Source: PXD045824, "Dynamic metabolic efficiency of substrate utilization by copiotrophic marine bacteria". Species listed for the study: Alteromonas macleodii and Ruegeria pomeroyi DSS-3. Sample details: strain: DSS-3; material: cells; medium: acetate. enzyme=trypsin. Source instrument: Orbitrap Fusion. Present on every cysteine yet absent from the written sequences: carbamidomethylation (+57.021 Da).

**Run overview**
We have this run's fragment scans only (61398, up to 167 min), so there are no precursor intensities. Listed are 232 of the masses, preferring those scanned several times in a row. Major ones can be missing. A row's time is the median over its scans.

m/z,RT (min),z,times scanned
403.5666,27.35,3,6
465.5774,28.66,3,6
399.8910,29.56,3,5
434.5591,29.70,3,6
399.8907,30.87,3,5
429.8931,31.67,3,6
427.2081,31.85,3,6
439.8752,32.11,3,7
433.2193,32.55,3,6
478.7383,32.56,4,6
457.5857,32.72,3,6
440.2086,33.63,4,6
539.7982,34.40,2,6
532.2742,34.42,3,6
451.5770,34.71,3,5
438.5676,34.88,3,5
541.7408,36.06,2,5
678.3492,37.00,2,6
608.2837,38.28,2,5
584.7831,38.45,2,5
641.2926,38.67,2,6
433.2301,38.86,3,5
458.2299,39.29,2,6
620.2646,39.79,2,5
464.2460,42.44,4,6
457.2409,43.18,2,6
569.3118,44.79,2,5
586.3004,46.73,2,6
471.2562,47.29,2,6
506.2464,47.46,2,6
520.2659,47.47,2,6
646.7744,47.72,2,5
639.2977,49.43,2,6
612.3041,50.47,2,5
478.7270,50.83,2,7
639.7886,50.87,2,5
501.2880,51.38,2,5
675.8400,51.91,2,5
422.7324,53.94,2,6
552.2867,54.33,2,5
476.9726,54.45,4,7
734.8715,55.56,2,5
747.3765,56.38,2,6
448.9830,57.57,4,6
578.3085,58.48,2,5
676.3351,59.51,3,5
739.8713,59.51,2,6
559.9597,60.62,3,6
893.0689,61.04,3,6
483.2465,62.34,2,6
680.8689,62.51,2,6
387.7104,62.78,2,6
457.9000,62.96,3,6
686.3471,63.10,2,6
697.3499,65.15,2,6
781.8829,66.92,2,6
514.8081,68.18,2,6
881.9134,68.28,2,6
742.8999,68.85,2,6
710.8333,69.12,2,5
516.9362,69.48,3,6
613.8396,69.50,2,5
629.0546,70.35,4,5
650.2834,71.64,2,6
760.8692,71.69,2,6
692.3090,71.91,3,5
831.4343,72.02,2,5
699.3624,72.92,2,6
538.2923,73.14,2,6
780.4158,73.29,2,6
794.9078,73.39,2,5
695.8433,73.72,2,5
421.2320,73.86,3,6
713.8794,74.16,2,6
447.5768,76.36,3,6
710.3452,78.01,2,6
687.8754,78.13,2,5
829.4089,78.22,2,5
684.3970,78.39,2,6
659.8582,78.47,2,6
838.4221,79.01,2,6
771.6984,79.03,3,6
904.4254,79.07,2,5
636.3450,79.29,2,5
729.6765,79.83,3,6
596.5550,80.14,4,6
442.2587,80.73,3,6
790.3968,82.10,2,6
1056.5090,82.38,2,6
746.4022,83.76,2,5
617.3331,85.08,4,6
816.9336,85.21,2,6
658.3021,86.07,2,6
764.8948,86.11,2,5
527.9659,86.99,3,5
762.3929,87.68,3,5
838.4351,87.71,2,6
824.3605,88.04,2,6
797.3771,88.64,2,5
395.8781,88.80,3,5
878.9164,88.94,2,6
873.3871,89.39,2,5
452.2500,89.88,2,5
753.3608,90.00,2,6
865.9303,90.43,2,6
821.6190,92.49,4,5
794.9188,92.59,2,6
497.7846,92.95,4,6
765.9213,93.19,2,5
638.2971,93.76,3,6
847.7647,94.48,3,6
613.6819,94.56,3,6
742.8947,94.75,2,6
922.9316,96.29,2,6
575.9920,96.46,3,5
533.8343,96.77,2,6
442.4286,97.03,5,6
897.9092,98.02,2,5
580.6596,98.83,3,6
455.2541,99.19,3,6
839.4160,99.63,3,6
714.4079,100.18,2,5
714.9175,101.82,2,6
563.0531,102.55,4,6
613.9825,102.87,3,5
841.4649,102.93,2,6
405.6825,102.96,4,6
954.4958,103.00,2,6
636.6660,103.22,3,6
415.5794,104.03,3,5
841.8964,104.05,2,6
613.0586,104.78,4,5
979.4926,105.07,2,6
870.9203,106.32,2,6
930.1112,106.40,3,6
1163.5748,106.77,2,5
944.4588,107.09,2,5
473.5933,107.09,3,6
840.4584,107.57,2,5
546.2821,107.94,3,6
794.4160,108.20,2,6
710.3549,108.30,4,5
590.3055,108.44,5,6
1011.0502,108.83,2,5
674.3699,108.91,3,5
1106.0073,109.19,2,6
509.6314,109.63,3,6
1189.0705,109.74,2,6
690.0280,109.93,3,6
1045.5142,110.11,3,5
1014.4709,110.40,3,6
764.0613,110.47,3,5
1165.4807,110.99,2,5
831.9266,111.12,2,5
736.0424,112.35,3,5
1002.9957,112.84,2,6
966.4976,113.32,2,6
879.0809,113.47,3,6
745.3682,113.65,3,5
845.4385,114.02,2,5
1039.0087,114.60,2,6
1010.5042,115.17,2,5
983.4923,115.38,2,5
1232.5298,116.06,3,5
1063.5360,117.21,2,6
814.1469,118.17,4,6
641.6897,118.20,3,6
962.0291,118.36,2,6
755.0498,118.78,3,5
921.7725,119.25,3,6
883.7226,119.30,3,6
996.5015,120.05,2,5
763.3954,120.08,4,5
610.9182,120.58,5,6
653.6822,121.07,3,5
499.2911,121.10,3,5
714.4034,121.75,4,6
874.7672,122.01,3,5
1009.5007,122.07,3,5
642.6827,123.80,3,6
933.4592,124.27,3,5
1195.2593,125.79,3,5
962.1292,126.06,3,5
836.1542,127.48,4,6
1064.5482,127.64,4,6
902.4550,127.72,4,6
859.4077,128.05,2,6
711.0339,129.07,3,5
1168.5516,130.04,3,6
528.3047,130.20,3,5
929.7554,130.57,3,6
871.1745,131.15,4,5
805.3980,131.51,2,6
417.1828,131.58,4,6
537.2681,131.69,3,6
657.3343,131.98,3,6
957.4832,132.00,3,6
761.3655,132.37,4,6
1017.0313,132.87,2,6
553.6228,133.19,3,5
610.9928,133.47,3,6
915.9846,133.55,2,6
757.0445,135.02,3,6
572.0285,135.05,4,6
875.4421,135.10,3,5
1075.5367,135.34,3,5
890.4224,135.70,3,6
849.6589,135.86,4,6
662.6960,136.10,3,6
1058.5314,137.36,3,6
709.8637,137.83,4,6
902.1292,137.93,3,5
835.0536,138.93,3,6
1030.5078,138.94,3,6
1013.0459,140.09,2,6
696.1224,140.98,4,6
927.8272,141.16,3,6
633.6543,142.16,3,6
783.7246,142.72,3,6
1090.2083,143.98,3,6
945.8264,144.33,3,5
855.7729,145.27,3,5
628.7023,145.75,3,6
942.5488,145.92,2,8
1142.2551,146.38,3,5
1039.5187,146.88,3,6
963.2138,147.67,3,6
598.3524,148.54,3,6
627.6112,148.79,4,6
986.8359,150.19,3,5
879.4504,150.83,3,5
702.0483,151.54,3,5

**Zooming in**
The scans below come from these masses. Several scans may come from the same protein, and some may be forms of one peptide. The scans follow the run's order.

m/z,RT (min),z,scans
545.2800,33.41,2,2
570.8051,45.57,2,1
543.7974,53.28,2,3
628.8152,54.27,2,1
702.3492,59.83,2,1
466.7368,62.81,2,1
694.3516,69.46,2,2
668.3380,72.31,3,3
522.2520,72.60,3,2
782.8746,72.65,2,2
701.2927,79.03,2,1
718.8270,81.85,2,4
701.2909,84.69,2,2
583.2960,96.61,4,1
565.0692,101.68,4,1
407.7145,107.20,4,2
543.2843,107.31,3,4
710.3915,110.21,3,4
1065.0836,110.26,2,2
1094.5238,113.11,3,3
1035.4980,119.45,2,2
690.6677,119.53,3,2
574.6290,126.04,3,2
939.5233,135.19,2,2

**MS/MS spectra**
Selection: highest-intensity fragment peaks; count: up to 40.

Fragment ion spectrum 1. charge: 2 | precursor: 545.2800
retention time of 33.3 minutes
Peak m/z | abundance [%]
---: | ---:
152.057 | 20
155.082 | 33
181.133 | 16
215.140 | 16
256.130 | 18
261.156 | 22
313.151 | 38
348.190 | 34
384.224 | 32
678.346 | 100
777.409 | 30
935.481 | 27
Peak annotations: 155.082 = b2 | 256.130 = b3 | 261.156 = y2 | 313.151 = b4 | 348.190 = y3 | 678.346 = y7 | 777.409 = y8 | 935.481 = y10
Likeliest peptide: GPTGVSGSVSNK
Confidence: 0.99
Protein: Methylmalonyl-CoA mutase (SPO0368, Q5LXF8)

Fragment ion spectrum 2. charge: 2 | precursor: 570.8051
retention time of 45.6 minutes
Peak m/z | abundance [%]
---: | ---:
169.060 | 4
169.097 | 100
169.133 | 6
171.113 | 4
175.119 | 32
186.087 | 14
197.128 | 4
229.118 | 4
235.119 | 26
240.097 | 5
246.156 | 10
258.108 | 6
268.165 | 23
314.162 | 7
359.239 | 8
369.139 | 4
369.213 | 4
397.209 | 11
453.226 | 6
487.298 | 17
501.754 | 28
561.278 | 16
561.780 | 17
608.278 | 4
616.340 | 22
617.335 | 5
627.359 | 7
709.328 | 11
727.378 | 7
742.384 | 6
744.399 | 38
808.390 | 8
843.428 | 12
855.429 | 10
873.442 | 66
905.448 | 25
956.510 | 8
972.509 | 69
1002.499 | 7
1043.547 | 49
Peak annotations: 169.097 = b2 | 171.113 = internal AV | 175.119 = y1 | 229.118 = internal VE | 240.097 = internal EQ-18 | 246.156 = y2 | 258.108 = internal EQ | 268.165 = b3 | 359.239 = y3 | 369.213 = a4 | 397.209 = b4 | 487.298 = y4 | 616.340 = y5 | 727.378 = y6-17 | 744.399 = y6 | 855.429 = y7-18 | 873.442 = y7 | 972.509 = y8 | 1043.547 = y9
Likeliest peptide: PAVEQEQIAR
Confidence: 0.99
Protein: Methylmalonyl-CoA mutase (SPO0368, Q5LXF8)

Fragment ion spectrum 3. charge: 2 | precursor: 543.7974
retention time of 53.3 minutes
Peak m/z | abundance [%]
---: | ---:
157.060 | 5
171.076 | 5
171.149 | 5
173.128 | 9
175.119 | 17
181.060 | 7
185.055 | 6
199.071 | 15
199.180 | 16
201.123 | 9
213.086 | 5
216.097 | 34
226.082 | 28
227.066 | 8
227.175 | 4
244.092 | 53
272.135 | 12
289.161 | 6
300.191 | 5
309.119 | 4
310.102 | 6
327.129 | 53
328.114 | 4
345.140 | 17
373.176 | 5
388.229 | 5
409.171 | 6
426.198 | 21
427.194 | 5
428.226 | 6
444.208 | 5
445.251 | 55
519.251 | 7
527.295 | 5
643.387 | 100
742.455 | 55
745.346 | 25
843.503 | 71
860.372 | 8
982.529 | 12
Peak annotations: 173.128 = internal TV-28 | 175.119 = y1 | 201.123 = internal TV | 216.097 = a2 | 226.082 = b2-18 | 227.066 = b2-17 | 244.092 = b2 | 272.135 = y2-17 | 289.161 = y2 | 300.191 = internal TVV | 327.129 = b3-18 | 328.114 = b3-17 | 345.140 = b3 | 388.229 = y3 | 426.198 = b4-18 | 428.226 = y4-17 | 444.208 = b4 | 445.251 = y4 | 527.295 = y5-17 | 643.387 = y6 | 742.455 = y7 | 843.503 = y8
Likeliest peptide: NETVVVGVNR
Confidence: 0.99
Protein: Methylmalonyl-CoA mutase (SPO0368, Q5LXF8)

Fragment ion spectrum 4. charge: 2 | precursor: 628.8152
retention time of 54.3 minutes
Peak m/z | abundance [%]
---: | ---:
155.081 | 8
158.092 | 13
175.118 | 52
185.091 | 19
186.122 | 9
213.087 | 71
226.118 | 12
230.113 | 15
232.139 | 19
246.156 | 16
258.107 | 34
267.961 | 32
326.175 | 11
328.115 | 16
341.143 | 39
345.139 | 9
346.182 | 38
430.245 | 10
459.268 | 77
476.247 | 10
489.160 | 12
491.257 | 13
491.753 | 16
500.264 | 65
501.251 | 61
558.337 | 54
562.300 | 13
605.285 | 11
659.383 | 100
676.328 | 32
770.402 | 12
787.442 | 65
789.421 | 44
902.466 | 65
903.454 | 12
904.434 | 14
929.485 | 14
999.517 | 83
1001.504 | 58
Peak annotations: 158.092 = y1-17 | 175.118 = y1 | 185.091 = internal DP-28 | 213.087 = internal DP | 230.113 = a3 | 232.139 = y2 | 258.107 = b3 | 328.115 = internal DPD | 341.143 = internal PDQ | 345.139 = internal DQT | 346.182 = y3 | 459.268 = y4 | 491.257 = y9-18^2+ | 491.753 = y9-17^2+ | 500.264 = y9^2+ | 558.337 = y5 | 659.383 = y6 | 787.442 = y7 | 902.466 = y8 | 999.517 = y9
Likeliest peptide: AADPDQTVLNGR
Confidence: 0.99
Protein: N-formylglutamate amidohydrolase (hutG, Q5LRD7)

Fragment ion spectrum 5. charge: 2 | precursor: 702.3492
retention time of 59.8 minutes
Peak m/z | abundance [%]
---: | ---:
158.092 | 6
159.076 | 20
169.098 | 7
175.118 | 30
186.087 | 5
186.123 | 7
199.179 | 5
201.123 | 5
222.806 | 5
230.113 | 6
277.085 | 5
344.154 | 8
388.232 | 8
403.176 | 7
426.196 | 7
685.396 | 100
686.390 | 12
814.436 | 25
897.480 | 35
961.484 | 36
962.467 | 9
Peak annotations: 158.092 = y1-17 | 159.076 = b2 | 175.118 = y1 | 186.087 = internal AN | 201.123 = internal SI | 230.113 = b3 | 277.085 = internal M[Oxidation]E | 344.154 = b4 | 388.232 = y4 | 426.196 = b5-17 | 685.396 = y7 | 814.436 = y8 | 897.480 = y9-64 | 961.484 = y9
Likeliest peptide: TGANVM[Oxidation]EPSIAAAR
Confidence: 0.99
Protein: Methylmalonyl-CoA mutase (SPO0368, Q5LXF8)

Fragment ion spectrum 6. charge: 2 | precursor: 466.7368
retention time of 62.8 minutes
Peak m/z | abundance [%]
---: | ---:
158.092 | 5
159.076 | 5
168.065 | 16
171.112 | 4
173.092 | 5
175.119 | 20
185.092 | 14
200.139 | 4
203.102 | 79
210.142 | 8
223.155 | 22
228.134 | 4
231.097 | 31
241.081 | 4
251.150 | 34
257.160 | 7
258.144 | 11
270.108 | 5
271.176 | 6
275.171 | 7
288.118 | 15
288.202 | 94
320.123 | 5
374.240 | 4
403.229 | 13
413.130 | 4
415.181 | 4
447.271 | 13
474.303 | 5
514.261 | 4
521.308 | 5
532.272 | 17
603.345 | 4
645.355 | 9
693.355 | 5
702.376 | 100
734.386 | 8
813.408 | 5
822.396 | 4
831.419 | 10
Peak annotations: 158.092 = y1-17 | 171.112 = internal GL | 175.119 = y1 | 203.102 = a2 | 231.097 = b2 | 270.108 = b3-18 | 271.176 = y2-17 | 288.118 = b3 | 288.202 = y2 | 403.229 = y3 | 415.181 = internal GLED | 514.261 = y4-18 | 532.272 = y4 | 645.355 = y5 | 702.376 = y6 | 813.408 = y7-18 | 831.419 = y7
Likeliest peptide: TEGLEDLR
Confidence: 0.99
Protein: Methylmalonyl-CoA mutase (SPO0368, Q5LXF8)
Apparently also in the isolation window: HIPVQEGDFVQK/3 at m/z 466.24, with 251.150 = b2 | 275.171 = y2 | 374.240 = y3 | 447.271 = b4 | 521.308 = y4 | 693.355 = y6 | 822.396 = y7

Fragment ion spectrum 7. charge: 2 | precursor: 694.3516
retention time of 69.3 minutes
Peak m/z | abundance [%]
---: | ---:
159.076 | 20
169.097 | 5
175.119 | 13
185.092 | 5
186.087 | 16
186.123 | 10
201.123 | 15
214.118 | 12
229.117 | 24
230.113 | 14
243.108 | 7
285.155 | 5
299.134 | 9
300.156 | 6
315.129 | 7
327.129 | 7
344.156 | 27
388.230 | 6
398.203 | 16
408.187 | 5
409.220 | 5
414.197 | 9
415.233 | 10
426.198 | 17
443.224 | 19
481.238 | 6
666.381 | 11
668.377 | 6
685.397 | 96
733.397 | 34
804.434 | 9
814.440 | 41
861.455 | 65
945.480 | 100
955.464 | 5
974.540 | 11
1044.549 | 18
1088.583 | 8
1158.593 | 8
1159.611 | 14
Relative to scan 5, the neutral mass is about 16.00 Da lighter. Shared peaks include that scan's b2, b3, b4, y1, y4, y7 and y8. Moved by the same mass: scan 5's y9 to 945.480.
Peak annotations: 159.076 = b2 | 175.119 = y1 | 185.092 = internal PS | 186.087 = internal AN | 186.123 = internal NV-28 | 201.123 = internal SI | 214.118 = internal NV | 230.113 = b3 | 243.108 = internal GAN | 285.155 = internal ANV | 327.129 = b4-17 | 344.156 = b4 | 388.230 = y4 | 415.233 = a5 | 426.198 = b5-17 | 443.224 = b5 | 668.377 = y7-17 | 685.397 = y7 | 814.440 = y8 | 945.480 = y9 | 1044.549 = y10 | 1158.593 = y11
Likeliest peptide: TGANVMEPSIAAAR
Confidence: 0.99
Protein: Methylmalonyl-CoA mutase (SPO0368, Q5LXF8)
Apparently also in the isolation window: VEANIGAPQVAYR/2 at m/z 694.37, with 229.117 = b2 | 300.156 = b3 | 409.220 = y3 | 414.197 = b4 | 733.397 = y6 | 804.434 = y7 | 861.455 = y8 | 974.540 = y9 | 1088.583 = y10

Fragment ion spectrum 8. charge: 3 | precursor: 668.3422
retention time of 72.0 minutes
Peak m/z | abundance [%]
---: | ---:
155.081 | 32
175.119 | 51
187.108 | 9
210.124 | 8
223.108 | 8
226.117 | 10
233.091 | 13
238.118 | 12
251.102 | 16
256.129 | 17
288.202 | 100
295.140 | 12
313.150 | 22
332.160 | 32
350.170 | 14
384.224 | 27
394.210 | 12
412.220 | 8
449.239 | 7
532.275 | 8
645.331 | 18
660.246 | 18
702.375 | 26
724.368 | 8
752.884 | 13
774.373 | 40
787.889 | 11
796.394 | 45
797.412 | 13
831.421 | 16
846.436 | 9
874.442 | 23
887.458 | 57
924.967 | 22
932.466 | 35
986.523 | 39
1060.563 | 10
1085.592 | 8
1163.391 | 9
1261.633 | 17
Relative to scan 1, the neutral mass is about 913.46 Da heavier. Recurring here: scan 1's b2, b3 and b4. Shifted by that mass: scan 1's y3 to 1261.633 (y11 here).
Peak annotations: 155.081 = b2 | 175.119 = y1 | 187.108 = internal VS | 238.118 = b3-18 | 256.129 = b3 | 288.202 = y2 | 295.140 = b4-18 | 313.150 = b4 | 384.224 = a5 | 394.210 = b5-18 | 412.220 = b5 | 532.275 = y4 | 702.375 = y6 | 724.368 = y13^2+ | 752.884 = y14^2+ | 787.889 = y15-17^2+ | 796.394 = y15^2+ | 831.421 = y7 | 874.442 = y17^2+ | 924.967 = y18^2+ | 932.466 = y8 | 1060.563 = y9 | 1261.633 = y11
Likeliest peptide: GPTGVSGSVSNKTEGLEDLR
Confidence: 0.99
Protein: Methylmalonyl-CoA mutase (SPO0368, Q5LXF8)
Apparently also in the isolation window: YSVVIENVQER/2 at m/z 668.35, with 251.102 = b2 | 350.170 = b3 | 449.239 = b4 | 645.331 = y5 | 774.373 = y6 | 887.458 = y7 | 986.523 = y8 | 1085.592 = y9

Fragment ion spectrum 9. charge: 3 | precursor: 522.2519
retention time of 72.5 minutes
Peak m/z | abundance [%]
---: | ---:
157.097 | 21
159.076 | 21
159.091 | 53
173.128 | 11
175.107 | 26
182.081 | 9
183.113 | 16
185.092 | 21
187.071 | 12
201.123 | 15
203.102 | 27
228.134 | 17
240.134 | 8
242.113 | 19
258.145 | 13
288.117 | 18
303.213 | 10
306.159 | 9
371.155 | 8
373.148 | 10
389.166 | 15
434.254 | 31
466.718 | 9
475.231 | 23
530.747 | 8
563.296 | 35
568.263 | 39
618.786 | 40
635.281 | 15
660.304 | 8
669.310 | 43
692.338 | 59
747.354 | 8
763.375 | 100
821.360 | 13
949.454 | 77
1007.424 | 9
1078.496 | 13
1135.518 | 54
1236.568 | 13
Peak annotations: 157.097 = internal GV | 159.076 = internal TG | 159.091 = Imm-W | 173.128 = internal VT-28 | 175.107 = internal TT-28 | 183.113 = internal VT-18 | 185.092 = internal TT-18 | 187.071 = internal GE | 201.123 = internal VT | 203.102 = internal TT | 228.134 = b3 | 240.134 = internal GVT-18 | 258.145 = internal GVT | 288.117 = internal TGE | 303.213 = y2 | 373.148 = internal GEW | 389.166 = internal TTGE | 434.254 = y3 | 466.718 = y7-17^2+ | 475.231 = y7^2+ | 530.747 = y8-18^2+ | 563.296 = y4 | 568.263 = y9^2+ | 618.786 = y10^2+ | 660.304 = y11-18^2+ | 669.310 = y11^2+ | 692.338 = y5 | 747.354 = y13^2+ | 763.375 = y6 | 949.454 = y7 | 1078.496 = y8 | 1135.518 = y9 | 1236.568 = y10
Likeliest peptide: AGVTTGEWAEEMRK
Confidence: 0.99
Protein: Methylmalonyl-CoA mutase (SPO0368, Q5LXF8)

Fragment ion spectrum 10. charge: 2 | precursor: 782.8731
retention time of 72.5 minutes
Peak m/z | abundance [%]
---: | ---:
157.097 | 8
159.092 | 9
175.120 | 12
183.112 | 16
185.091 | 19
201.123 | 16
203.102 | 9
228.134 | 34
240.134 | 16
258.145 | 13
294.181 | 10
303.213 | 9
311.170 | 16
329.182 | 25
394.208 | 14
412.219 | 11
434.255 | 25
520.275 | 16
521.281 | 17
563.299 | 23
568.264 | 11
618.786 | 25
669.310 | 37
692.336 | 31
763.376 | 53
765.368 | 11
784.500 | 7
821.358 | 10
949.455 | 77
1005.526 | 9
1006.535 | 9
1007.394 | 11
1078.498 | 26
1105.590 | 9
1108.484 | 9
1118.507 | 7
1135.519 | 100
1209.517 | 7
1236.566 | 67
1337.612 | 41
Same neutral mass as scan 9, at another charge and at about the same time. The peaks in common include that scan's y6, y7, y8, y9, y9^2+, y10, y10^2+ and y11^2+.
Peak annotations: 157.097 = internal GV | 159.092 = Imm-W | 183.112 = internal VT-18 | 185.091 = internal TT-18 | 201.123 = internal VT | 203.102 = internal TT | 228.134 = b3 | 240.134 = internal GVT-18 | 258.145 = internal GVT | 303.213 = y2 | 311.170 = b4-18 | 329.182 = b4 | 412.219 = b5-18 | 434.255 = y3 | 563.299 = y4 | 568.264 = y9^2+ | 618.786 = y10^2+ | 669.310 = y11^2+ | 692.336 = y5 | 763.376 = y6 | 949.455 = y7 | 1078.498 = y8 | 1135.519 = y9 | 1236.566 = y10 | 1337.612 = y11
Likeliest peptide: AGVTTGEWAEEMRK
Confidence: 0.99
Protein: Methylmalonyl-CoA mutase (SPO0368, Q5LXF8)

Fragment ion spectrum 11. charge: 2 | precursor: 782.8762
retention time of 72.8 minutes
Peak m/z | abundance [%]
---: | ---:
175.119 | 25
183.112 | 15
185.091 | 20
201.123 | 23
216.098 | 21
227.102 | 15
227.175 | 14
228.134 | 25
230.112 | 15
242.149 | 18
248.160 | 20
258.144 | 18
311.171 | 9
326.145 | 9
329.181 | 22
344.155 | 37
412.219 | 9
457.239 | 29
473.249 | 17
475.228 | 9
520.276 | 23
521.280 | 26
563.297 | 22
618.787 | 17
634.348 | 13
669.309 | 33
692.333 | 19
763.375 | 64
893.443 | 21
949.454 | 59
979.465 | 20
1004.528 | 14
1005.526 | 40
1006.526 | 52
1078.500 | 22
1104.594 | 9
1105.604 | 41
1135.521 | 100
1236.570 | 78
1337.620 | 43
Same neutral mass as scan 9, at another charge and at about the same time. The peaks in common include that scan's y6, y7, y7^2+, y8, y9, y10, y10^2+ and y11^2+.
Peak annotations: 183.112 = internal VT-18 | 201.123 = internal VT | 228.134 = b3 | 258.144 = internal GVT | 311.171 = b4-18 | 329.181 = b4 | 412.219 = b5-18 | 475.228 = y7^2+ | 563.297 = y4 | 618.787 = y10^2+ | 669.309 = y11^2+ | 692.333 = y5 | 763.375 = y6 | 949.454 = y7 | 1078.500 = y8 | 1135.521 = y9 | 1236.570 = y10 | 1337.620 = y11
Likeliest peptide: AGVTTGEWAEEMRK
Confidence: 0.99
Protein: Methylmalonyl-CoA mutase (SPO0368, Q5LXF8)

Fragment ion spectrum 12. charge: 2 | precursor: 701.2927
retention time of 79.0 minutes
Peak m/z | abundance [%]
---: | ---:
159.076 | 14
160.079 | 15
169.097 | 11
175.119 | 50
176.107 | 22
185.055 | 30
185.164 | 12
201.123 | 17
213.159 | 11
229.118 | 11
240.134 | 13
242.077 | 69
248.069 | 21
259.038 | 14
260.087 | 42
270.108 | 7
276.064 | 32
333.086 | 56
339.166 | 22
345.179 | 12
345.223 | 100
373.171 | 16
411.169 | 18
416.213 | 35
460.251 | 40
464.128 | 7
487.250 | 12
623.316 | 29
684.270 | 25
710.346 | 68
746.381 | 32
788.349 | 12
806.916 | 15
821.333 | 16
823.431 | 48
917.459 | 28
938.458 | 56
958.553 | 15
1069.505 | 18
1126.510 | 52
Peak annotations: 175.119 = y1 | 201.123 = internal IS | 229.118 = internal DI | 248.069 = a2 | 276.064 = b2 | 333.086 = b3 | 345.223 = y3 | 460.251 = y4 | 464.128 = b4 | 623.316 = y5 | 710.346 = y6 | 823.431 = y7 | 938.458 = y8 | 1069.505 = y9 | 1126.510 = y10
Likeliest peptide: DCGMDISYDGIR
Confidence: 0.99
Protein: Methylmalonyl-CoA mutase (SPO0368, Q5LXF8)
Apparently also in the isolation window: SGDLITITDAPGDK/2 at m/z 701.86, with 260.087 = b3 | 373.171 = b4 | 416.213 = y4 | 487.250 = y5 | 917.459 = y9

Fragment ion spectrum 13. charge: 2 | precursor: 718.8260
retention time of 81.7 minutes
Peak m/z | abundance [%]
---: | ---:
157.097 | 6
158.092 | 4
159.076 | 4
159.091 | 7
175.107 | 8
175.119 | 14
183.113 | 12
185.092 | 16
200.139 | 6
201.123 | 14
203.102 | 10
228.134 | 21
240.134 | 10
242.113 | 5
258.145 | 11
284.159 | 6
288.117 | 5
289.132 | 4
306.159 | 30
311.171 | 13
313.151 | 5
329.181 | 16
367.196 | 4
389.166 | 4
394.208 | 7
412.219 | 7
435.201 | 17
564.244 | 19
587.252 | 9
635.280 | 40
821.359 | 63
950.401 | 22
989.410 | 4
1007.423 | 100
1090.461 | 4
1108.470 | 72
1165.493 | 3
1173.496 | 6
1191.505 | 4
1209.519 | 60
Relative to scan 10, this peptide measures about 128.09 Da lighter. Recurring here: scan 10's b3 and b4. Moved by the same mass: that scan's y2 to 175.119 (y1 here), y3 to 306.159 (y2 here), y4 to 435.201 (y3 here), y5 to 564.244 (y4 here), y6 to 635.280 (y5 here).
Peak annotations: 157.097 = internal GV | 158.092 = y1-17 | 159.076 = internal TG | 159.091 = Imm-W | 175.107 = internal TT-28 | 175.119 = y1 | 183.113 = internal VT-18 | 185.092 = internal TT-18 | 200.139 = a3 | 201.123 = internal VT | 203.102 = internal TT | 228.134 = b3 | 240.134 = internal GVT-18 | 258.145 = internal GVT | 288.117 = internal TGE | 289.132 = y2-17 | 306.159 = y2 | 311.171 = b4-18 | 329.181 = b4 | 389.166 = internal TTGE | 412.219 = b5-18 | 435.201 = y3 | 564.244 = y4 | 635.280 = y5 | 821.359 = y6 | 950.401 = y7 | 989.410 = y8-18 | 1007.423 = y8 | 1090.461 = y9-18 | 1108.470 = y9 | 1191.505 = y10-18 | 1209.519 = y10
Likeliest peptide: AGVTTGEWAEEMR
Confidence: 0.99
Protein: Methylmalonyl-CoA mutase (SPO0368, Q5LXF8)

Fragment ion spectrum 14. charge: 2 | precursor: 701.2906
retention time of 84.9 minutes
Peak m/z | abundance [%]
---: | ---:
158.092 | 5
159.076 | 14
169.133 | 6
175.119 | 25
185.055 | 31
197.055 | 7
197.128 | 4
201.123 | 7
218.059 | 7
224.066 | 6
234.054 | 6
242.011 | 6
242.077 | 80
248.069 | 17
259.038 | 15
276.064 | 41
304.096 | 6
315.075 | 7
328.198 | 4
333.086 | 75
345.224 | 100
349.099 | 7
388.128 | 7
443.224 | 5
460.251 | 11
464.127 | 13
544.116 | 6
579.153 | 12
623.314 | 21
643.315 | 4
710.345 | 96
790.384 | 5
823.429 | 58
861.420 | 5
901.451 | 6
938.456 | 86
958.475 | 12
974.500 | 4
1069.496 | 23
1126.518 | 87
Same precursor as scan 12, but 6 min later. The peaks in common include that scan's y3, y4, y5, y6, y7, y8, y9 and y10.
Peak annotations: 158.092 = y1-17 | 175.119 = y1 | 201.123 = internal IS | 218.059 = internal CG | 248.069 = a2 | 276.064 = b2 | 304.096 = internal GMD | 315.075 = b3-18 | 328.198 = y3-17 | 333.086 = b3 | 345.224 = y3 | 349.099 = internal CGM | 443.224 = y4-17 | 460.251 = y4 | 464.127 = b4 | 579.153 = b5 | 623.314 = y5 | 710.345 = y6 | 823.429 = y7 | 938.456 = y8 | 1069.496 = y9 | 1126.518 = y10
Likeliest peptide: DCGMDISYDGIR
Confidence: 0.99
Protein: Methylmalonyl-CoA mutase (SPO0368, Q5LXF8)

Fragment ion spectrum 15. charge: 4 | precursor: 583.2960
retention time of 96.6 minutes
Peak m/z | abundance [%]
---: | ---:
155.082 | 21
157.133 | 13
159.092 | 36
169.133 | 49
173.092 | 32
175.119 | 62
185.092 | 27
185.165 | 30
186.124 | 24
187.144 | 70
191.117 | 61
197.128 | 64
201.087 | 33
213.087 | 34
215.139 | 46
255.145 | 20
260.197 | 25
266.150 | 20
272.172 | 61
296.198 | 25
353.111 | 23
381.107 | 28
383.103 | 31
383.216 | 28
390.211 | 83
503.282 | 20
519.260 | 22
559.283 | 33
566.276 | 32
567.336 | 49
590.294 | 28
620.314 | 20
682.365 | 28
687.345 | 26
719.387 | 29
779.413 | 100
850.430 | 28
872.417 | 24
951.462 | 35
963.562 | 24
Peak annotations: 175.119 = y1 | 296.198 = internal PVV | 383.216 = y3 | 390.211 = y7^2+ | 567.336 = y5 | 682.365 = y6 | 779.413 = y7
Likeliest peptide: GDSPVVLGMPHGGTFVPDAIHAR
Confidence: 0.60
Protein: N-formylglutamate amidohydrolase (hutG, Q5LRD7), if the peptide is right

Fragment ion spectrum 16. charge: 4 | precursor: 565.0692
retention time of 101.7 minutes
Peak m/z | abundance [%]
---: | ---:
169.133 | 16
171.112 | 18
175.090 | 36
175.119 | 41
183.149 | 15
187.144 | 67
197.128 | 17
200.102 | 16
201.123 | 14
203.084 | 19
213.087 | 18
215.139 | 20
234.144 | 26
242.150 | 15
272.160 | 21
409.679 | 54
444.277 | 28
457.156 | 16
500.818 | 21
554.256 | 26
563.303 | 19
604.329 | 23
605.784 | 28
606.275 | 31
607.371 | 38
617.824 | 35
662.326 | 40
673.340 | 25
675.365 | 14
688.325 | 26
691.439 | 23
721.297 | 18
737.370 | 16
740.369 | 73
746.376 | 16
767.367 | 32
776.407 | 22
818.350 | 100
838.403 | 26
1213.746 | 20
Peak annotations: 242.150 = internal AGL | 409.679 = y7^2+ | 444.277 = b9^2+ | 457.156 = internal PDED | 500.818 = b10^2+ | 606.275 = y5 | 607.371 = b13^2+ | 721.297 = y6 | 818.350 = y7 | 1213.746 = b13
Likeliest peptide: KAGLAHIPVIVGGIIPDEDSQK
Confidence: 0.90
Protein: Methylmalonyl-CoA mutase (SPO0368, Q5LXF8)

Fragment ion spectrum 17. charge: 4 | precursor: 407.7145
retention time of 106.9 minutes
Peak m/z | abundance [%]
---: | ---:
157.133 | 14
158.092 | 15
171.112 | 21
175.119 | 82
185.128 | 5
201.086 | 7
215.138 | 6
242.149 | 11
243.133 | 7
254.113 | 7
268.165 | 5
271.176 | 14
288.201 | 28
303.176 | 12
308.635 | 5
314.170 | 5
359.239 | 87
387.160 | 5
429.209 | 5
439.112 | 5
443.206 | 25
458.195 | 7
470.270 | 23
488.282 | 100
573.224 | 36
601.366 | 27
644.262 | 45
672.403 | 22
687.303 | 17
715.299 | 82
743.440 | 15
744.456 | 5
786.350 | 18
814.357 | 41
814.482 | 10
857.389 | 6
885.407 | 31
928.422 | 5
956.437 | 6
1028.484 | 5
Peak annotations: 157.133 = internal AL-28 | 158.092 = y1-17 | 171.112 = internal AV | 175.119 = y1 | 185.128 = internal AL | 201.086 = internal EA | 215.138 = internal LE-28 | 242.149 = internal AAV | 243.133 = internal LE | 271.176 = y2-17 | 288.201 = y2 | 314.170 = internal ALE | 359.239 = y3 | 387.160 = internal DRD | 443.206 = b9^2+ | 458.195 = b4 | 470.270 = y4-18 | 488.282 = y4 | 573.224 = b5 | 601.366 = y5 | 644.262 = b6 | 672.403 = y6 | 687.303 = a7 | 715.299 = b7 | 743.440 = y7 | 814.482 = y8 | 885.407 = b9 | 956.437 = b10
Likeliest peptide: ADRDDAAVAAALEALR
Confidence: 0.99
Protein: Methylmalonyl-CoA mutase (SPO0368, Q5LXF8)

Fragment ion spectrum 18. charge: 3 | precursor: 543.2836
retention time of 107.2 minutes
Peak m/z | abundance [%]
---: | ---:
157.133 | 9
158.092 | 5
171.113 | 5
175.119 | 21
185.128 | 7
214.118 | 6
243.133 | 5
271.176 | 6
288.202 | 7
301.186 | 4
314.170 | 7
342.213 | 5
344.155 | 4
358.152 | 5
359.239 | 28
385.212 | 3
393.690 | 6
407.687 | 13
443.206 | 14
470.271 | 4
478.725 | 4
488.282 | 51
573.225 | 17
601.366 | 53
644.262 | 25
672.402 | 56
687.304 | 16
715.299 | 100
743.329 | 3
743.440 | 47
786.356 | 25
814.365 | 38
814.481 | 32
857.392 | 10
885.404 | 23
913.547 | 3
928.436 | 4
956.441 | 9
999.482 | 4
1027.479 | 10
Same neutral mass as scan 17, at another charge and at about the same time. The peaks in common include that scan's y1, y2, y3, y4, y5, y6, y7 and y8.
Peak annotations: 157.133 = internal AL-28 | 158.092 = y1-17 | 171.113 = internal AV | 175.119 = y1 | 185.128 = internal AL | 214.118 = internal AAA | 243.133 = internal LE | 271.176 = y2-17 | 288.202 = y2 | 301.186 = y5^2+ | 314.170 = internal ALE | 342.213 = y3-17 | 358.152 = b7^2+ | 359.239 = y3 | 407.687 = b8^2+ | 443.206 = b9^2+ | 470.271 = y4-18 | 478.725 = b10^2+ | 488.282 = y4 | 573.225 = b5 | 601.366 = y5 | 644.262 = b6 | 672.402 = y6 | 687.304 = a7 | 715.299 = b7 | 743.440 = y7 | 814.365 = b8 | 814.481 = y8 | 885.404 = b9 | 913.547 = y9 | 956.441 = b10 | 999.482 = a11 | 1027.479 = b11
Likeliest peptide: ADRDDAAVAAALEALR
Confidence: 0.99
Protein: Methylmalonyl-CoA mutase (SPO0368, Q5LXF8)

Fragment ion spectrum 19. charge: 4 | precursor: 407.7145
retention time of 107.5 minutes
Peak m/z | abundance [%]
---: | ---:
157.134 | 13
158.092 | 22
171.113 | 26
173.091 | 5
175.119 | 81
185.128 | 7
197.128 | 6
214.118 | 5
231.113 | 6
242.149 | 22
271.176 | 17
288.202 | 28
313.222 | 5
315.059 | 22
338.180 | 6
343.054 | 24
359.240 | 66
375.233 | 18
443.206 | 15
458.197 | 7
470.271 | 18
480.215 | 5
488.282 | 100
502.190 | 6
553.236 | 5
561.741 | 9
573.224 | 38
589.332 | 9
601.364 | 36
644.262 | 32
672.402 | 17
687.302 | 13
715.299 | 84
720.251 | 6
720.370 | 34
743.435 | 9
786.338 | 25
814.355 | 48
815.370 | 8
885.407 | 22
The same precursor as scan 17. Recurring here: that scan's b9^2+, y1, y2, y3, y4, y5, y6 and y7.
Peak annotations: 157.134 = internal AL-28 | 158.092 = y1-17 | 171.113 = internal AV | 175.119 = y1 | 185.128 = internal AL | 214.118 = internal AAA | 242.149 = internal AAV | 271.176 = y2-17 | 288.202 = y2 | 359.240 = y3 | 443.206 = b9^2+ | 458.197 = b4 | 470.271 = y4-18 | 488.282 = y4 | 502.190 = internal DRDD | 573.224 = b5 | 601.364 = y5 | 644.262 = b6 | 672.402 = y6 | 687.302 = a7 | 715.299 = b7 | 743.435 = y7 | 885.407 = b9
Likeliest peptide: ADRDDAAVAAALEALR
Confidence: 0.99
Protein: Methylmalonyl-CoA mutase (SPO0368, Q5LXF8)

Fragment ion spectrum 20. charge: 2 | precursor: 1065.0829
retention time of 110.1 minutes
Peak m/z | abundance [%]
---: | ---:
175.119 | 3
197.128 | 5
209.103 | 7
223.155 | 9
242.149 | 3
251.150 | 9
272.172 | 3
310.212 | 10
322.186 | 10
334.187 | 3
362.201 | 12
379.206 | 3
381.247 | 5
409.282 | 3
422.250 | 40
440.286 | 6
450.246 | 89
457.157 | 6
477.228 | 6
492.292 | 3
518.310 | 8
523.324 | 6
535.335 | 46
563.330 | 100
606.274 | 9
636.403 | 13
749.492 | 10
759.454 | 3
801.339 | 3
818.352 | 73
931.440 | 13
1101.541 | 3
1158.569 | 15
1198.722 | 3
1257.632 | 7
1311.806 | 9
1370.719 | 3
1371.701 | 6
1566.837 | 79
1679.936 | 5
Peak annotations: 197.128 = internal PV | 209.103 = internal AH | 223.155 = internal HI-28 | 242.149 = b3 | 251.150 = internal HI | 310.212 = internal IPV | 322.186 = internal LAH | 362.201 = y3 | 379.206 = internal GLAH | 381.247 = internal GIIP | 409.282 = internal PVIV | 422.250 = a5 | 450.246 = b5 | 457.157 = internal PDED | 477.228 = y4 | 523.324 = internal PVIVGG | 535.335 = a6 | 563.330 = b6 | 606.274 = y5 | 759.454 = b8 | 801.339 = y7-17 | 818.352 = y7 | 931.440 = y8 | 1101.541 = y10 | 1158.569 = y11 | 1198.722 = b13 | 1257.632 = y12 | 1311.806 = b14 | 1370.719 = y13 | 1566.837 = y15 | 1679.936 = y16
Likeliest peptide: AGLAHIPVIVGGIIPDEDSQK
Confidence: 0.99
Protein: Methylmalonyl-CoA mutase (SPO0368, Q5LXF8)

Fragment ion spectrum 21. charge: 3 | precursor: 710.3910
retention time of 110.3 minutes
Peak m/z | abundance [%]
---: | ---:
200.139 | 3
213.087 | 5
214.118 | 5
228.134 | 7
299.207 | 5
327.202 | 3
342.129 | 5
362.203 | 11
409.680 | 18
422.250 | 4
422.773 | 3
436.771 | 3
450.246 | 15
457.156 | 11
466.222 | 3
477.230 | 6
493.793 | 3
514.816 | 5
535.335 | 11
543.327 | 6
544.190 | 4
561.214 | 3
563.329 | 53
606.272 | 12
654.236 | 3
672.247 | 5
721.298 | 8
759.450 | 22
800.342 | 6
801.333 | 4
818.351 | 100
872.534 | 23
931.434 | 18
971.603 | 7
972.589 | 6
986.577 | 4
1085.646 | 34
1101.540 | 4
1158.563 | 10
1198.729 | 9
Same neutral mass as scan 20, at another charge and at about the same time. Recurring here: scan 20's b13, y3, y4, y5, y7, y8, y10 and y11.
Peak annotations: 213.087 = internal PD | 214.118 = internal VGG | 228.134 = internal GGI | 327.202 = internal IVGG | 342.129 = internal PDE | 362.203 = y3 | 409.680 = y7^2+ | 422.250 = a5 | 436.771 = b9^2+ | 450.246 = b5 | 457.156 = internal PDED | 466.222 = y8^2+ | 477.230 = y4 | 514.816 = b11^2+ | 535.335 = a6 | 543.327 = b12^2+ | 544.190 = internal PDEDS | 563.329 = b6 | 606.272 = y5 | 672.247 = internal PDEDSQ | 721.298 = y6 | 759.450 = b8 | 800.342 = y7-18 | 818.351 = y7 | 872.534 = b9 | 931.434 = y8 | 971.603 = b10 | 1085.646 = b12 | 1101.540 = y10 | 1158.563 = y11 | 1198.729 = b13
Likeliest peptide: AGLAHIPVIVGGIIPDEDSQK
Confidence: 0.99
Protein: Methylmalonyl-CoA mutase (SPO0368, Q5LXF8)

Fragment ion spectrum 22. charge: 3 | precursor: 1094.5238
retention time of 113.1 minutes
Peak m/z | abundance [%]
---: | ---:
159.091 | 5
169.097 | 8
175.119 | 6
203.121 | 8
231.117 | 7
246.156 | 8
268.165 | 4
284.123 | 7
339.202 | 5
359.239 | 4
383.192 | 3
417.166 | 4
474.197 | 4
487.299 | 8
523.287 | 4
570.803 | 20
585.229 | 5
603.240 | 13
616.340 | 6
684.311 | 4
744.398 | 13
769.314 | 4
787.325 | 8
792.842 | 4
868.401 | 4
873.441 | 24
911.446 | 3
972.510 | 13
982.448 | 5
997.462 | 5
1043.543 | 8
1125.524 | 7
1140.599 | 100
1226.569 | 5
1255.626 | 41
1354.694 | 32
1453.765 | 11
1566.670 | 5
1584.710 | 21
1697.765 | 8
Compared with scan 2, this peptide measures about 2140.95 Da heavier. Shared peaks include scan 2's y2, y3, y4, y5, y6, y7, y8 and y9.
Peak annotations: 159.091 = Imm-W | 169.097 = internal PA | 175.119 = y1 | 203.121 = internal MV-28 | 231.117 = internal MV | 246.156 = y2 | 268.165 = internal PAV | 284.123 = internal GEP | 339.202 = internal PLQ | 359.239 = y3 | 383.192 = internal VDPA | 474.197 = b4 | 487.299 = y4 | 523.287 = internal PSPLQ | 570.803 = y10^2+ | 585.229 = b5-18 | 603.240 = b5 | 616.340 = y5 | 744.398 = y6 | 769.314 = b7-18 | 787.325 = b7 | 873.441 = y7 | 972.510 = y8 | 997.462 = b9 | 1043.543 = y9 | 1125.524 = b10 | 1140.599 = y10 | 1226.569 = b11 | 1255.626 = y11 | 1354.694 = y12 | 1453.765 = y13 | 1566.670 = b15-18 | 1697.765 = b16
Likeliest peptide: WTEGEPSPLQTEDGGIMVVDPAVEQEQIAR
Confidence: 0.99
Protein: Methylmalonyl-CoA mutase (SPO0368, Q5LXF8)

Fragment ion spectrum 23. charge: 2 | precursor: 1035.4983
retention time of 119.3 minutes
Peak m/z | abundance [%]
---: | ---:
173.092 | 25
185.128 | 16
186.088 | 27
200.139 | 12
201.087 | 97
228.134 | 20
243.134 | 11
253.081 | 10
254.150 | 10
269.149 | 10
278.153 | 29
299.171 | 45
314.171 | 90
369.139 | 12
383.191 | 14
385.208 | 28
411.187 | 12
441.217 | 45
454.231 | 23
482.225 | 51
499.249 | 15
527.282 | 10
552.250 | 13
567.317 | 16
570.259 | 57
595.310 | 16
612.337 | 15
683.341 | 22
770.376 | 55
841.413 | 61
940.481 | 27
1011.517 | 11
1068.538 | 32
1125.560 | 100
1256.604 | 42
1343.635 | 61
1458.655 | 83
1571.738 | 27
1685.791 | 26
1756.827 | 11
Peak annotations: 173.092 = a2 | 185.128 = internal LA | 186.088 = internal AN | 200.139 = internal NL-28 | 201.087 = b2 | 228.134 = internal NL | 243.134 = internal EL | 278.153 = y2 | 299.171 = internal LAN | 314.171 = b3 | 385.208 = b4 | 441.217 = y3 | 482.225 = b5-17 | 499.249 = b5 | 552.250 = y4-18 | 570.259 = y4 | 595.310 = b6-17 | 612.337 = b6 | 683.341 = y5 | 770.376 = y6 | 841.413 = y7 | 940.481 = y8 | 1011.517 = y9 | 1068.538 = y10 | 1125.560 = y11 | 1256.604 = y12 | 1343.635 = y13 | 1458.655 = y14 | 1571.738 = y15 | 1685.791 = y16 | 1756.827 = y17
Likeliest peptide: AELANLDSMGGAVASIEYMK
Confidence: 0.99
Protein: Methylmalonyl-CoA mutase (SPO0368, Q5LXF8)

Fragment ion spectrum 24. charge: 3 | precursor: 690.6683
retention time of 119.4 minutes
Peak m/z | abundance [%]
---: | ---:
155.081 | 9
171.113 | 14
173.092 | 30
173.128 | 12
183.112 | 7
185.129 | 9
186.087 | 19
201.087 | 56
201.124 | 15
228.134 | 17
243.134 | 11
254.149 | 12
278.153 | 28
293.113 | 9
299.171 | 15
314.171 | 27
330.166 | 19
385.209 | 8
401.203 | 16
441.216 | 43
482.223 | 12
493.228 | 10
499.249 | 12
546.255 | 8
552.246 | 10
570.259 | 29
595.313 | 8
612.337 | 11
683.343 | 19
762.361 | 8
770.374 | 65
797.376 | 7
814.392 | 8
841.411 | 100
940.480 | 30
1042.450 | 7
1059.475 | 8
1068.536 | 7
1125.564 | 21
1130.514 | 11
Same neutral mass as scan 23, in a different charge state and at about the same time. The peaks in common include that scan's y3, y4, y5, y6, y7, y8, y10 and y11.
Peak annotations: 171.113 = internal AV | 173.092 = a2 | 173.128 = internal SI-28 | 183.112 = internal SI-18 | 185.129 = internal LA | 186.087 = internal AN | 201.087 = b2 | 201.124 = internal SI | 228.134 = internal NL | 243.134 = internal EL | 278.153 = y2 | 293.113 = internal EY | 299.171 = internal LAN | 314.171 = b3 | 330.166 = internal SIE | 385.209 = b4 | 401.203 = internal ASIE | 441.216 = y3 | 482.223 = b5-17 | 493.228 = internal SIEY | 499.249 = b5 | 552.246 = y4-18 | 570.259 = y4 | 595.313 = b6-17 | 612.337 = b6 | 683.343 = y5 | 770.374 = y6 | 814.392 = b8 | 841.411 = y7 | 940.480 = y8 | 1042.450 = b11-17 | 1059.475 = b11 | 1068.536 = y10 | 1125.564 = y11 | 1130.514 = b12
Likeliest peptide: AELANLDSMGGAVASIEYMK
Confidence: 0.99
Protein: Methylmalonyl-CoA mutase (SPO0368, Q5LXF8)

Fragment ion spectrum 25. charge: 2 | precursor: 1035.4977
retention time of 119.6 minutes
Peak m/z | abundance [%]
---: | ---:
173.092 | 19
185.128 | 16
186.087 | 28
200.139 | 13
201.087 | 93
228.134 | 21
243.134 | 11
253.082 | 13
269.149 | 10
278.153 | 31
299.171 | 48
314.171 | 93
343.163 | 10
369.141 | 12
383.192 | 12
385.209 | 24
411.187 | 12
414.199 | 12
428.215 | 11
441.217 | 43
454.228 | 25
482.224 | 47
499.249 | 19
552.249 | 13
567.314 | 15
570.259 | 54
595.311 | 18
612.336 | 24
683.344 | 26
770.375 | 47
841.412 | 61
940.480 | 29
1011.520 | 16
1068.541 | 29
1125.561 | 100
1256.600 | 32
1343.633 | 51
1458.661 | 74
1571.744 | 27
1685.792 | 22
Same precursor as scan 23 and at about the same time. Recurring here: that scan's y9, y10, y11, y12, y13, y14, y15 and y16.
Peak annotations: 173.092 = a2 | 185.128 = internal LA | 186.087 = internal AN | 200.139 = internal NL-28 | 201.087 = b2 | 228.134 = internal NL | 243.134 = internal EL | 278.153 = y2 | 299.171 = internal LAN | 314.171 = b3 | 343.163 = internal NLD | 385.209 = b4 | 414.199 = internal ANLD | 428.215 = internal ELAN | 441.217 = y3 | 482.224 = b5-17 | 499.249 = b5 | 552.249 = y4-18 | 570.259 = y4 | 595.311 = b6-17 | 612.336 = b6 | 683.344 = y5 | 770.375 = y6 | 841.412 = y7 | 940.480 = y8 | 1011.520 = y9 | 1068.541 = y10 | 1125.561 = y11 | 1256.600 = y12 | 1343.633 = y13 | 1458.661 = y14 | 1571.744 = y15 | 1685.792 = y16
Likeliest peptide: AELANLDSMGGAVASIEYMK
Confidence: 0.99
Protein: Methylmalonyl-CoA mutase (SPO0368, Q5LXF8)

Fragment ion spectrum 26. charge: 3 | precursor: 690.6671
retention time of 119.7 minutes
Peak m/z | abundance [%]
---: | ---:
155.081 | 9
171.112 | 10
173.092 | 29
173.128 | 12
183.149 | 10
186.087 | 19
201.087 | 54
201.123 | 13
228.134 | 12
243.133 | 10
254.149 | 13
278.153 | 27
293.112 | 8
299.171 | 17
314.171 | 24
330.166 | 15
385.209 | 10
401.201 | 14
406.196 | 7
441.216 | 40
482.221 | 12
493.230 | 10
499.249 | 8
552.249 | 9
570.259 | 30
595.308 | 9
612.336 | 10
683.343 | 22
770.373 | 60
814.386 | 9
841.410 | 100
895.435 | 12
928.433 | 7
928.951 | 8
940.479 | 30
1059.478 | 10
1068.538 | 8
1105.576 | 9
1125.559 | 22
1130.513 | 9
Same neutral mass as scan 25, in a different charge state and at about the same time. The peaks in common include that scan's y3, y4, y5, y6, y7, y8, y10 and y11.
Peak annotations: 171.112 = internal AV | 173.092 = a2 | 173.128 = internal SI-28 | 186.087 = internal AN | 201.087 = b2 | 201.123 = internal SI | 228.134 = internal NL | 243.133 = internal EL | 278.153 = y2 | 293.112 = internal EY | 299.171 = internal LAN | 314.171 = b3 | 330.166 = internal SIE | 385.209 = b4 | 401.201 = internal ASIE | 406.196 = internal IEY | 441.216 = y3 | 482.221 = b5-17 | 493.230 = internal SIEY | 499.249 = b5 | 552.249 = y4-18 | 570.259 = y4 | 595.308 = b6-17 | 612.336 = b6 | 683.343 = y5 | 770.373 = y6 | 814.386 = b8 | 841.410 = y7 | 940.479 = y8 | 1059.478 = b11 | 1068.538 = y10 | 1125.559 = y11 | 1130.513 = b12
Likeliest peptide: AELANLDSMGGAVASIEYMK
Confidence: 0.99
Protein: Methylmalonyl-CoA mutase (SPO0368, Q5LXF8)

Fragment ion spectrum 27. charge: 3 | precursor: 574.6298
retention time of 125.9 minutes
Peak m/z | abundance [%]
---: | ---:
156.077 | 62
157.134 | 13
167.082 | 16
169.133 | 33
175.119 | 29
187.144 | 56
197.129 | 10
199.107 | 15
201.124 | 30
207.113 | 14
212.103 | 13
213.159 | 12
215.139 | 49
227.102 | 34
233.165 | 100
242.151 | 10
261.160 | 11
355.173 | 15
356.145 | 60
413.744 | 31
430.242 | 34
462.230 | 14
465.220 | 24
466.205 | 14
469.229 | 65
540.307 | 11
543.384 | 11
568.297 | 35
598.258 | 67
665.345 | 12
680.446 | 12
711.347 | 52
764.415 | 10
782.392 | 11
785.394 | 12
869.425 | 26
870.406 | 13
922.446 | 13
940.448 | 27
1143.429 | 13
Peak annotations: 156.077 = y1 | 187.144 = a2 | 197.129 = b2-18 | 199.107 = internal TP | 213.159 = internal LV | 215.139 = b2 | 227.102 = internal PE | 355.173 = y3 | 356.145 = internal PEE | 465.220 = y4-18 | 466.205 = y4-17 | 469.229 = internal PEEL | 568.297 = y11-17^2+ | 598.258 = y5 | 665.345 = b6-18 | 711.347 = y6 | 764.415 = b7-18 | 782.392 = y7 | 869.425 = y8 | 922.446 = y9-18 | 940.448 = y9
Likeliest peptide: LTPEELVASALDQQAH
Confidence: 0.99
Protein: Methylmalonyl-CoA mutase (SPO0368, Q5LXF8)

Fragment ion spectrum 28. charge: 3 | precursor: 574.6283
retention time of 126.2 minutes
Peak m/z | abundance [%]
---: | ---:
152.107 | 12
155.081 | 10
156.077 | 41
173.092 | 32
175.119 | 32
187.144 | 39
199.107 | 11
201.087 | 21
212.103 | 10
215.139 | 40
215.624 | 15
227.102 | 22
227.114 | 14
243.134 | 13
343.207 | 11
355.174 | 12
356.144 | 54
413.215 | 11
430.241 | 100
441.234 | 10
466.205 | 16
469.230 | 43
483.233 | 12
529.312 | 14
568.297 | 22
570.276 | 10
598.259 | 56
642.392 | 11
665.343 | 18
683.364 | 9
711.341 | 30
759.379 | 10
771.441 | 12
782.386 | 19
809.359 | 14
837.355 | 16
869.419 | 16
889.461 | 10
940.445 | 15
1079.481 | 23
The same precursor as scan 27 and at about the same time. Shared peaks include scan 27's b2, y1, y3, y5, y6, y7, y8 and y9.
Peak annotations: 156.077 = y1 | 187.144 = a2 | 199.107 = internal TP | 215.139 = b2 | 227.102 = internal PE | 227.114 = y2 | 243.134 = internal EL | 355.174 = y3 | 356.144 = internal PEE | 441.234 = b4 | 466.205 = y4-17 | 469.230 = internal PEEL | 483.233 = y4 | 568.297 = y11-17^2+ | 570.276 = b5 | 598.259 = y5 | 665.343 = b6-18 | 683.364 = b6 | 711.341 = y6 | 782.386 = y7 | 869.419 = y8 | 940.445 = y9
Likeliest peptide: LTPEELVASALDQQAH
Confidence: 0.99
Protein: Methylmalonyl-CoA mutase (SPO0368, Q5LXF8)

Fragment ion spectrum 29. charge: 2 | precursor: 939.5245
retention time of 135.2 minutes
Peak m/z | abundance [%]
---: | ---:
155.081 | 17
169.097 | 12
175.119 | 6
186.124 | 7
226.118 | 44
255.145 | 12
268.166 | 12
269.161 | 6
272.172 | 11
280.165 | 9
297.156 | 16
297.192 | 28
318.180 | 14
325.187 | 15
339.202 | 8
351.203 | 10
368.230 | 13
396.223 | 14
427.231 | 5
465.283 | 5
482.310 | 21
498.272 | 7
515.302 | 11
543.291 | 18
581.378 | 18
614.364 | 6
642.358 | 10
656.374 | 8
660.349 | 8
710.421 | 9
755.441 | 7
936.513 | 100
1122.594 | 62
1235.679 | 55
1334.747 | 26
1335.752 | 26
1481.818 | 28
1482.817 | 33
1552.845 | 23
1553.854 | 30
Peak annotations: none made
Likeliest peptide: none found
A peptide near this m/z would explain some peaks: GPAVAFVLWPEEVPLPR/2 at m/z 939.02, with 155.081 = b2 | 175.119 = y1 | 226.118 = b3 | 272.172 = y2 | 325.187 = b4 | 396.223 = b5 | 482.310 = y4 | 543.291 = b6 | 581.378 = y5 | 642.358 = b7 | 710.421 = y6 | 755.441 = b8 | 936.513 = y8 | 1122.594 = y9 | 1235.679 = y10 | 1334.747 = y11 | 1481.818 = y12 | 1552.845 = y13

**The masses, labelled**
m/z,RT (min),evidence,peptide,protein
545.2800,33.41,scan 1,GPTGVSGSVSNK,Methylmalonyl-CoA mutase (Q5LXF8)
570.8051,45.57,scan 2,PAVEQEQIAR,Methylmalonyl-CoA mutase (Q5LXF8)
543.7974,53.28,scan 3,NETVVVGVNR,Methylmalonyl-CoA mutase (Q5LXF8)
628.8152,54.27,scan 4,AADPDQTVLNGR,hutG
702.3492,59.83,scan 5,TGANVM[Oxidation]EPSIAAAR,Methylmalonyl-CoA mutase (Q5LXF8)
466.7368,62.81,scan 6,TEGLEDLR,Methylmalonyl-CoA mutase (Q5LXF8)
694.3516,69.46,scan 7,TGANVMEPSIAAAR,Methylmalonyl-CoA mutase (Q5LXF8)
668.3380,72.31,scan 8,GPTGVSGSVSNKTEGLEDLR,Methylmalonyl-CoA mutase (Q5LXF8)
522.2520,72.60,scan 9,AGVTTGEWAEEMRK,Methylmalonyl-CoA mutase (Q5LXF8)
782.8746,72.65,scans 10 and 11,AGVTTGEWAEEMRK,Methylmalonyl-CoA mutase (Q5LXF8)
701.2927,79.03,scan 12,DCGMDISYDGIR,Methylmalonyl-CoA mutase (Q5LXF8)
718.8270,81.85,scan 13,AGVTTGEWAEEMR,Methylmalonyl-CoA mutase (Q5LXF8)
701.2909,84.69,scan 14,DCGMDISYDGIR,Methylmalonyl-CoA mutase (Q5LXF8)
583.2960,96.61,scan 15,GDSPVVLGMPHGGTFVPDAIHAR (uncertain),"hutG, if the peptide is right"
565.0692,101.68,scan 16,KAGLAHIPVIVGGIIPDEDSQK,Methylmalonyl-CoA mutase (Q5LXF8)
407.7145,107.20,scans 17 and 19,ADRDDAAVAAALEALR,Methylmalonyl-CoA mutase (Q5LXF8)
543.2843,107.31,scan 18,ADRDDAAVAAALEALR,Methylmalonyl-CoA mutase (Q5LXF8)
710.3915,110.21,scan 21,AGLAHIPVIVGGIIPDEDSQK,Methylmalonyl-CoA mutase (Q5LXF8)
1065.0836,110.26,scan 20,AGLAHIPVIVGGIIPDEDSQK,Methylmalonyl-CoA mutase (Q5LXF8)
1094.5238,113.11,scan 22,WTEGEPSPLQTEDGGIMVVDPAVEQEQIAR,Methylmalonyl-CoA mutase (Q5LXF8)
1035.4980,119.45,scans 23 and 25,AELANLDSMGGAVASIEYMK,Methylmalonyl-CoA mutase (Q5LXF8)
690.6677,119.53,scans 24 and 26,AELANLDSMGGAVASIEYMK,Methylmalonyl-CoA mutase (Q5LXF8)
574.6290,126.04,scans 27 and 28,LTPEELVASALDQQAH,Methylmalonyl-CoA mutase (Q5LXF8)
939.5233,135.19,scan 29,not assigned,-

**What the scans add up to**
- Scans 1, 2, 3, 5, 6, 7, 8, 9, 10, 11, 12, 13, 14, 16, 17, 18, 19, 20, 21, 22, 23, 24, 25, 26, 27 and 28: 15 peptides of Methylmalonyl-CoA mutase (SPO0368, Q5LXF8). These scans cover residues 365-384, 401-440, 446-461, 466-493, 500-519, 558-585 and 609-630 of its 666 residues.